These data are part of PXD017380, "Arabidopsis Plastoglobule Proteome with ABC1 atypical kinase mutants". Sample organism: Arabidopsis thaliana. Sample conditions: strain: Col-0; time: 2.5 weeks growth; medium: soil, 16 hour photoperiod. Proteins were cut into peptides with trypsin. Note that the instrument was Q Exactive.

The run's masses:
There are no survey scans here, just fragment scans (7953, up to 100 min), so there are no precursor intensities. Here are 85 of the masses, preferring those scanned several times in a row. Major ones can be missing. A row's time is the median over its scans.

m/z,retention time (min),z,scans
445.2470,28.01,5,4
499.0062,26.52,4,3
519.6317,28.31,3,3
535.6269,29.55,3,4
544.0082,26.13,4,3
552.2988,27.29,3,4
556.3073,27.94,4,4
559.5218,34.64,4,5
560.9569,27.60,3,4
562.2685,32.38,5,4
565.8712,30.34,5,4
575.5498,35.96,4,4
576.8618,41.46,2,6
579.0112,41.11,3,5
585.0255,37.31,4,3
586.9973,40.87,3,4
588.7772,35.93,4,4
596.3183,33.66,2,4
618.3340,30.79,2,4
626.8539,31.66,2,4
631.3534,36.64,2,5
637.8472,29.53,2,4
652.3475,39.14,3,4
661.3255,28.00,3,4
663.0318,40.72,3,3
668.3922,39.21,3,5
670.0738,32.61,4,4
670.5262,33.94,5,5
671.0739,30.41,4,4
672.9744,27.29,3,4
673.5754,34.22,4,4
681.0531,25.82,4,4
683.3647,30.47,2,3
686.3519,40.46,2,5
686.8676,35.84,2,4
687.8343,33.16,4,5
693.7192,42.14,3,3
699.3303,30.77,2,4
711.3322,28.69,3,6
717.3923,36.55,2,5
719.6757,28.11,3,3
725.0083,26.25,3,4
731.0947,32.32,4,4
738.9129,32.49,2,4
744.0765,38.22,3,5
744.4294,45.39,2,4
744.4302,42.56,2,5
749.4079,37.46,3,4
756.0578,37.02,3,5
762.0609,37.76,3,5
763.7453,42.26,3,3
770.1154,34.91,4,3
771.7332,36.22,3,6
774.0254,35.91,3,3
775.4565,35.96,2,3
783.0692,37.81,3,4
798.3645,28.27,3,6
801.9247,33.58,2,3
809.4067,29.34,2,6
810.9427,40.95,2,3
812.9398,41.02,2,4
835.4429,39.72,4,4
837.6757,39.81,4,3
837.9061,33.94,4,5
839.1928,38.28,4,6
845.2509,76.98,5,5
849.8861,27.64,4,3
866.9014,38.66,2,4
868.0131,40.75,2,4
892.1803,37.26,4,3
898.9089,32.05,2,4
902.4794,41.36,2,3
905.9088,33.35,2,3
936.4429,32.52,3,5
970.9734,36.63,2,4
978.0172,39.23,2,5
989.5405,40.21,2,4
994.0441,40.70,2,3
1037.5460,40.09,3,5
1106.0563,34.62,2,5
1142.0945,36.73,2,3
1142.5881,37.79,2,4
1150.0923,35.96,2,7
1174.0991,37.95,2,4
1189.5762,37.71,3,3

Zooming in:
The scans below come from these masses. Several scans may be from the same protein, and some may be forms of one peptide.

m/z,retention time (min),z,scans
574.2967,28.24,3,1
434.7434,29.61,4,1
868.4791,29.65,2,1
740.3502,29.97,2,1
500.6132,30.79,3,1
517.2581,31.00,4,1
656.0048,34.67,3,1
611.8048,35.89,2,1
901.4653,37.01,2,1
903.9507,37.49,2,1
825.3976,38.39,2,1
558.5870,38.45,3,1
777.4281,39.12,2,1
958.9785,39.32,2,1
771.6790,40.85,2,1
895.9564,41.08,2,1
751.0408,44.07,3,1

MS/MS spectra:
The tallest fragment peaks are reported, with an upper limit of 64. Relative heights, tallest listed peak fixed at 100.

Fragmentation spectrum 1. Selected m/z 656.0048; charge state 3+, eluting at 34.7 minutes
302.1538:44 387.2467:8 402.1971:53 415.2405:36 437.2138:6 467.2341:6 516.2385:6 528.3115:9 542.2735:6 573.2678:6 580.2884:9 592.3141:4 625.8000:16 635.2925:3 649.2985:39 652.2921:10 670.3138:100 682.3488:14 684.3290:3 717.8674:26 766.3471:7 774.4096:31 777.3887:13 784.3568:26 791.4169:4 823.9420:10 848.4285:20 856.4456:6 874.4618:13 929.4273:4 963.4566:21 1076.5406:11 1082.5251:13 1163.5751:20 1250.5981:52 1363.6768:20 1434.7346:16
Fragment ions:
- y3, 437.2138
- y5, 649.2985
- y6, 777.3887
- y7, 848.4285
- y8, 963.4566
- y9, 1076.5406
- y10, 1163.5751
- y11, 1250.5981
- y11²⁺, 625.8000
- y12, 1363.6768
- y12²⁺, 682.3488
- y13, 1434.7346
- y13²⁺, 717.8674
- y14²⁺, 774.4096
- y15²⁺, 823.9420
- y16²⁺, 874.4618
Interpretation: AM(ox)TVLALSSLDAKPDDFR
ID confidence: almost certain, 99%
Protein: Monofunctional riboflavin biosynthesis protein RIBA 3, chloroplastic (RIBA3, Q9FN89)

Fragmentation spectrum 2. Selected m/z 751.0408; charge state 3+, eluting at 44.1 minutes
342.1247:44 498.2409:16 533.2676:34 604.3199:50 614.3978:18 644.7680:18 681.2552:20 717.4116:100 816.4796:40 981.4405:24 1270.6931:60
Fragment ions:
- y7, 717.4116
- y8, 816.4796
- y12, 1270.6931
- b9, 981.4405
Interpretation: EFM(ox)NSGSLVPDEIVIAMVAGR
ID confidence: about even, 60%
Protein: Adenylate kinase 5, chloroplastic (At5g35170, Q8VYL1), if the peptide is right

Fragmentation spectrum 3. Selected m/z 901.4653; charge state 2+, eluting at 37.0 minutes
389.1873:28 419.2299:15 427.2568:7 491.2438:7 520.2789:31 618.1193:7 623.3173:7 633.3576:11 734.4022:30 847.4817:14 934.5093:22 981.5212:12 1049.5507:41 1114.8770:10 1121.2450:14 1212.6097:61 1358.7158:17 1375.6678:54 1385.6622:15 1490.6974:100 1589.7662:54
Fragment ions:
- y4, 419.2299
- y5, 520.2789
- y6, 633.3576
- y7, 734.4022
- y8, 847.4817
- y9, 934.5093
- y10, 1049.5507
- y11, 1212.6097
- y12, 1375.6678
- y13, 1490.6974
- y14, 1589.7662
- b4, 427.2568
Interpretation: VLVDYYDSLTLTGNTK
ID confidence: almost certain, 99%
Protein: ATP-sulfurylase 3, chloroplastic (APS3, O23324)

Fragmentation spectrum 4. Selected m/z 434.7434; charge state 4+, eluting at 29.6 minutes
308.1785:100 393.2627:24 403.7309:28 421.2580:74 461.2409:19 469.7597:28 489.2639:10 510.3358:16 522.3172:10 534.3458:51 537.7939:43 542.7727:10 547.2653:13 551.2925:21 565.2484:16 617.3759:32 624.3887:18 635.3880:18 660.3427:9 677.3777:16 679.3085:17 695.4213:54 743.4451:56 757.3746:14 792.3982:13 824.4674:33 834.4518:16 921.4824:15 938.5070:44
Fragment ions:
- y4, 510.3358
- y5, 624.3887
- y6, 695.4213
- y7, 824.4674
- y8, 938.5070
- y8²⁺, 469.7597
- y9²⁺, 551.2925
- b3, 308.1785
- b4, 421.2580
- b5, 534.3458
- b6, 635.3880
- y7-H2O²⁺, 403.7309
- y8-NH3, 921.4824
- y8-NH3²⁺, 461.2409
- y9-NH3²⁺, 542.7727
- b6-H2O, 617.3759
- a4, 393.2627
Interpretation: VHAILTYNEANHLIK
ID confidence: almost certain, 99%
Protein: Calreticulin-2 (CRT2, Q38858)

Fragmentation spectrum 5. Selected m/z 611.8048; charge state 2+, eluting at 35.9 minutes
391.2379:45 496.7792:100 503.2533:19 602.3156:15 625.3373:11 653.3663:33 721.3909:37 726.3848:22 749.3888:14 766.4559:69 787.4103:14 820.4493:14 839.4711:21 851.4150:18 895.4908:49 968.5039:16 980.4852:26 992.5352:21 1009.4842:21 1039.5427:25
Fragment ions:
- y3, 391.2379
- y5, 653.3663
- y6, 766.4559
- y7, 895.4908
- y8, 992.5352
- y8²⁺, 496.7792
- int. PELY, 503.2533
- int. PELYVF, 749.3888
Interpretation: DDPELYVFPK
ID confidence: about even, 50%
Alternative assignments: DDPEIYVFPK (about even, 50%)
Protein: Calreticulin-2 (CRT2, Q38858) (or a close relative)

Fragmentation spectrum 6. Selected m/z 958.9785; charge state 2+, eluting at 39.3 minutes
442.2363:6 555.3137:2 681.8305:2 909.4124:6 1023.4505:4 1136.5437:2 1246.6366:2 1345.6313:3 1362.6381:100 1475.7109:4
Fragment ions:
- y7, 909.4124
- y8, 1023.4505
- y9, 1136.5437
- y11, 1362.6381
- y11²⁺, 681.8305
- y12, 1475.7109
- b4, 442.2363
- b5, 555.3137
- y11-NH3, 1345.6313
Interpretation: VDINIPELNPEMDVYR
ID confidence: highly likely, 90%
Protein: Adenylate kinase 5, chloroplastic (At5g35170, Q8VYL1)

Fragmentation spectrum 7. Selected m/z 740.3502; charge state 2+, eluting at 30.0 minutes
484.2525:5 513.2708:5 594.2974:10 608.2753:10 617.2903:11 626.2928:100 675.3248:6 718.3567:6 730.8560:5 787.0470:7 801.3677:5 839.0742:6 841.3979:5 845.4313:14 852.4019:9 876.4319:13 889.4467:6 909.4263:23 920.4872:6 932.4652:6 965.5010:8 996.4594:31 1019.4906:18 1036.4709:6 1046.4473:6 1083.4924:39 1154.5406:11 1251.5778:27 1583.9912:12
Fragment ions:
- y5, 608.2753
- y7, 852.4019
- y8, 909.4263
- y9, 996.4594
- y10, 1083.4924
- y11, 1154.5406
- y12, 1251.5778
- y12²⁺, 626.2928
- y6-CH4SO, 675.3248
- y8-CH4SO, 845.4313
- y9-CH4SO, 932.4652
- y10-CH4SO, 1019.4906
- y12-CH4SO²⁺, 594.2974
- y12-H2O²⁺, 617.2903
Interpretation: DLPASSGIMQTM(ox)GR
ID confidence: more likely than not, 80%
Alternative assignments: DLPASSGIM(ox)QTMGR (less likely, 20%)
Protein: Adenylate kinase 5, chloroplastic (At5g35170, Q8VYL1)

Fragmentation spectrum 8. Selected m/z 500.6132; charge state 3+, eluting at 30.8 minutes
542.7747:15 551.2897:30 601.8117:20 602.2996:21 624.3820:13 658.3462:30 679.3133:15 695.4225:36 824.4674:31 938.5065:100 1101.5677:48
Against scan 4, the neutral mass is about 236.13 Da lighter. The peaks in common include scan 4's y5, y6, y7, y8 and y9²⁺.
Fragment ions:
- y5, 624.3820
- y6, 695.4225
- y7, 824.4674
- y8, 938.5065
- y9, 1101.5677
- y9²⁺, 551.2897
- y10²⁺, 601.8117
- y11²⁺, 658.3462
- y9-NH3²⁺, 542.7747
Interpretation: AILTYNEANHLIK
ID confidence: almost certain, 99%
Protein: Calreticulin-2 (CRT2, Q38858)

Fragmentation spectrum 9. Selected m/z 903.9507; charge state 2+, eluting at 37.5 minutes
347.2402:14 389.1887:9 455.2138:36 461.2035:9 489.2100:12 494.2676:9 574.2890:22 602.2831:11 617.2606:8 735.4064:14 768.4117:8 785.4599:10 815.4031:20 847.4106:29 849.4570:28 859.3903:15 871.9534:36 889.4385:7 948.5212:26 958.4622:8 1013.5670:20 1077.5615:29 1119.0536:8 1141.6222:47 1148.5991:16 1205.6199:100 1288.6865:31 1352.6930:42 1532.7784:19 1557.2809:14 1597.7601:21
Fragment ions:
- y4, 494.2676
- y6, 735.4064
- y7, 849.4570
- y8, 948.5212
- y9, 1077.5615
- y10, 1148.5991
- y11, 1205.6199
- y12, 1352.6930
- y15²⁺, 847.4106
- b4, 455.2138
- b5, 602.2831
- b8, 859.3903
- b9, 958.4622
- y9-CH4SO, 1013.5670
- y11-CH4SO, 1141.6222
- y12-CH4SO, 1288.6865
- a5, 574.2890
- precursor-CH4SO²⁺, 871.9534
- int. QLM(ox), 389.1887
- int. PDEFGA, 617.2606
Interpretation: LPDEFGAEVNQLM(ox)SIK
ID confidence: almost certain, 99%
Protein: Iron-sulfur cluster assembly SufBD family protein ABCI8, chloroplastic (ABCI8, Q9ZS97)

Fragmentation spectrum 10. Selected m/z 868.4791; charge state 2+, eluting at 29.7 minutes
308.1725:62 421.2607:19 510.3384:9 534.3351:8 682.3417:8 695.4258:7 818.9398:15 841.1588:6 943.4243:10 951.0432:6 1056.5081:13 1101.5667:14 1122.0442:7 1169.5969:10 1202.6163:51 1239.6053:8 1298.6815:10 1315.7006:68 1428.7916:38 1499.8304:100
Same neutral mass as scan 4, at another charge and at about the same time. The peaks in common include scan 4's b3, b4, b5, y4 and y6.
Fragment ions:
- y4, 510.3384
- y6, 695.4258
- y9, 1101.5667
- y10, 1202.6163
- y11, 1315.7006
- y12, 1428.7916
- y13, 1499.8304
- y14²⁺, 818.9398
- b3, 308.1725
- b4, 421.2607
- b5, 534.3351
- b12²⁺, 682.3417
- y11-NH3, 1298.6815
Interpretation: VHAILTYNEANHLIK
ID confidence: almost certain, 99%
Protein: Calreticulin-2 (CRT2, Q38858)

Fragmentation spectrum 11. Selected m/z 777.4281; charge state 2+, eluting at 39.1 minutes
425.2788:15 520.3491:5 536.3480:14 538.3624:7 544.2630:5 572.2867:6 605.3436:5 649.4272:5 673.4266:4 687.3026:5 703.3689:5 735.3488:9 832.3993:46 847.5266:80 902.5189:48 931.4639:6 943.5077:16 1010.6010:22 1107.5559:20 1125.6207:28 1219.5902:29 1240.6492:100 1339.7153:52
Fragment ions:
- y4, 536.3480
- y5, 649.4272
- y7, 847.5266
- y8, 1010.6010
- y9, 1125.6207
- y10, 1240.6492
- y11, 1339.7153
- b5, 544.2630
- int. PTIL, 425.2788
- int. PTILL, 538.3624
Interpretation: LTVDDYPTILLYK
ID confidence: almost certain, 99%
Protein: Protein disulfide isomerase-like 1-6 (PDIL1-6, Q66GQ3)

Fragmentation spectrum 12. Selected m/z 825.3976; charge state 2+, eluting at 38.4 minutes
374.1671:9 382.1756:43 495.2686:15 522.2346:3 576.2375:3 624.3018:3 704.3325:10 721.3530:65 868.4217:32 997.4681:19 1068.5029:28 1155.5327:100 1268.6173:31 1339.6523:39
Fragment ions:
- y5, 624.3018
- y6, 721.3530
- y7, 868.4217
- y8, 997.4681
- y9, 1068.5029
- y11, 1268.6173
- y12, 1339.6523
- b3, 382.1756
- b4, 495.2686
- b10, 1155.5327
- y6-NH3, 704.3325
Interpretation: FYAISAEFPEFSNK
ID confidence: almost certain, 99%
Protein: Calreticulin-2 (CRT2, Q38858) (or a close relative)

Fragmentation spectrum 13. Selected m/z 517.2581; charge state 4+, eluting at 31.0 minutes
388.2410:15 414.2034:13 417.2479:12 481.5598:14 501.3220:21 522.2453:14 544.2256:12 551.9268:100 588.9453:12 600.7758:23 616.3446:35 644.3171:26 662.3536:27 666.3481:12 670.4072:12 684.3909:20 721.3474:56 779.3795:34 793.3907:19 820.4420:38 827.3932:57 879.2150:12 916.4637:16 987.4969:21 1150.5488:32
Fragment ions:
- y5, 501.3220
- y6, 616.3446
- y9, 987.4969
- y13²⁺, 721.3474
- y15²⁺, 827.3932
- y15³⁺, 551.9268
- b8, 779.3795
- b9, 916.4637
- b11, 1150.5488
- b12²⁺, 644.3171
Interpretation: LLGEPDGPHYAHYDLVGGR
ID confidence: almost certain, 99%
Protein: hypothetical protein (At1g15060, A0A384L9K6)

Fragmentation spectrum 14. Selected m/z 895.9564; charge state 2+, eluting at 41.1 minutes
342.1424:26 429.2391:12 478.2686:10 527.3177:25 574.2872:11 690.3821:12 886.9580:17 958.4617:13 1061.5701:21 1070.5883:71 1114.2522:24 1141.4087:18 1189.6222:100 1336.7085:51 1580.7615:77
Relative to scan 9, the neutral mass is about 15.99 Da lighter. Shared peaks include that scan's b9. Moved by the same mass: scan 9's y4 to 478.2686, y9 to 1061.5701, y11 to 1189.6222, y12 to 1336.7085.
Fragment ions:
- y4, 478.2686
- y9, 1061.5701
- y11, 1189.6222
- y12, 1336.7085
- y14, 1580.7615
- b9, 958.4617
- precursor-H2O²⁺, 886.9580
Interpretation: LPDEFGAEVNQLMSIK
ID confidence: highly likely, 90%
Protein: Iron-sulfur cluster assembly SufBD family protein ABCI8, chloroplastic (ABCI8, Q9ZS97)

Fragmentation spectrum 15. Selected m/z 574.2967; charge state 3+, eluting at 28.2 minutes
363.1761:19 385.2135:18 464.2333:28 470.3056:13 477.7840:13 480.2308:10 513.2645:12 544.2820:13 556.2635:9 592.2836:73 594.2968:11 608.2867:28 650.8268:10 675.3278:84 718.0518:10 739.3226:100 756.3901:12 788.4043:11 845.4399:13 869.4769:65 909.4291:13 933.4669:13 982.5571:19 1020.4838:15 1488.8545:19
Fragment ions:
- y3, 363.1761
- y4, 464.2333
- y5, 592.2836
- y6, 739.3226
- y8, 909.4291
- b4, 470.3056
- b9, 869.4769
- b10, 982.5571
- y6-CH4SO, 675.3278
- y7-CH4SO, 788.4043
- int. PASSGI, 513.2645
Interpretation: LKDLPASSGIM(ox)QTMGR
ID confidence: more likely than not, 75%
Alternative assignments: LKDLPASSGIMQTM(ox)GR (less likely, 10%)
Protein: Adenylate kinase 5, chloroplastic (At5g35170, Q8VYL1)

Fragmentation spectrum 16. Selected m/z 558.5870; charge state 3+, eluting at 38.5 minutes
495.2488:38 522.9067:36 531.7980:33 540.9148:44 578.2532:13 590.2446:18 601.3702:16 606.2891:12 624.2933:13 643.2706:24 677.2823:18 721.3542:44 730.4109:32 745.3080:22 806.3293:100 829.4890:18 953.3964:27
Fragment ions:
- y4, 495.2488
- y5, 624.2933
- y6, 721.3542
- y10²⁺, 590.2446
- b7, 806.3293
- b8, 953.3964
- y5-H2O, 606.2891
Interpretation: FYAISAEFPEFSNK, carrying an aluminium ion in place of three protons (+23.958 Da) at an undetermined site
ID confidence: about even, 40%
Protein: Calreticulin-2 (CRT2, Q38858) (or a close relative), if the peptide is right

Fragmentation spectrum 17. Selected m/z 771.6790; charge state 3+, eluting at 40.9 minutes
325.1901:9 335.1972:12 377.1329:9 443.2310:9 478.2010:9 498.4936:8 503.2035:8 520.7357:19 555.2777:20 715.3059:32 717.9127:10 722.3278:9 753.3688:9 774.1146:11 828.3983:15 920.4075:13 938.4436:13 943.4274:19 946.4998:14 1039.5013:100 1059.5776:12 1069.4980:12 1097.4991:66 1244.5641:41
Fragment ions:
- y3, 335.1972
- y5, 555.2777
- y6, 715.3059
- y7, 828.3983
- y8, 943.4274
- y9²⁺, 520.7357
- y10, 1097.4991
- y11, 1244.5641
- b5, 478.2010
- b9, 938.4436
- b9-H2O, 920.4075
Interpretation: FGGDTPYSIMFGPDIC(cam)GYSTK
ID confidence: almost certain, 99%
Protein: Calreticulin-2 (CRT2, Q38858) (or a close relative)

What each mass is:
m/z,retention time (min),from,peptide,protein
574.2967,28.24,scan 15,LKDLPASSGIM(ox)QTMGR (site uncertain),At5g35170
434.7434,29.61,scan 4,VHAILTYNEANHLIK,CRT2
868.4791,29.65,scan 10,VHAILTYNEANHLIK,CRT2
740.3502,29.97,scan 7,DLPASSGIMQTM(ox)GR (site uncertain),At5g35170
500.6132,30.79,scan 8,AILTYNEANHLIK,CRT2
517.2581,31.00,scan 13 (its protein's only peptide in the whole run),LLGEPDGPHYAHYDLVGGR,hypothetical protein (A0A384L9K6) (rests on one peptide)
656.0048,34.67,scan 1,AM(ox)TVLALSSLDAKPDDFR,RIBA3
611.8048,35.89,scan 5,DDPELYVFPK (I or L uncertain),CRT2 (or a close relative)
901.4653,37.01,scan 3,VLVDYYDSLTLTGNTK,APS3
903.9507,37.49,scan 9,LPDEFGAEVNQLM(ox)SIK,ABCI8
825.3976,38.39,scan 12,FYAISAEFPEFSNK,CRT2 (or a close relative)
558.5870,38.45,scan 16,FYAISAEFPEFSNK with an aluminium ion in place of three protons (+23.958 Da) (unlocalised) (only a guess),"CRT2 (or a close relative), if the peptide is right"
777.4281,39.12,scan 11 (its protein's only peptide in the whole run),LTVDDYPTILLYK,PDIL1-6 (rests on one peptide)
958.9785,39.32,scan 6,VDINIPELNPEMDVYR,At5g35170
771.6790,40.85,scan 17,FGGDTPYSIMFGPDIC(cam)GYSTK,CRT2 (or a close relative)
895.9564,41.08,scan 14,LPDEFGAEVNQLMSIK,ABCI8
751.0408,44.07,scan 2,EFM(ox)NSGSLVPDEIVIAMVAGR (uncertain),"At5g35170, if the peptide is right"

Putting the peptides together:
- Scans 4, 5, 8, 10, 12 and 17: 5 peptides of Calreticulin-2 (CRT2, Q38858). These scans cover residues 77-90, 125-145, 147-161 and 305-314 of its 424 residues. 3 of the peptides could also come from a close relative. Scan 16 may belong here too.
- Scans 6, 7 and 15: 3 peptides of Adenylate kinase 5, chloroplastic (At5g35170, Q8VYL1). These scans cover residues 344-359 and 476-491 of its 588 residues. Scan 2 may belong here too.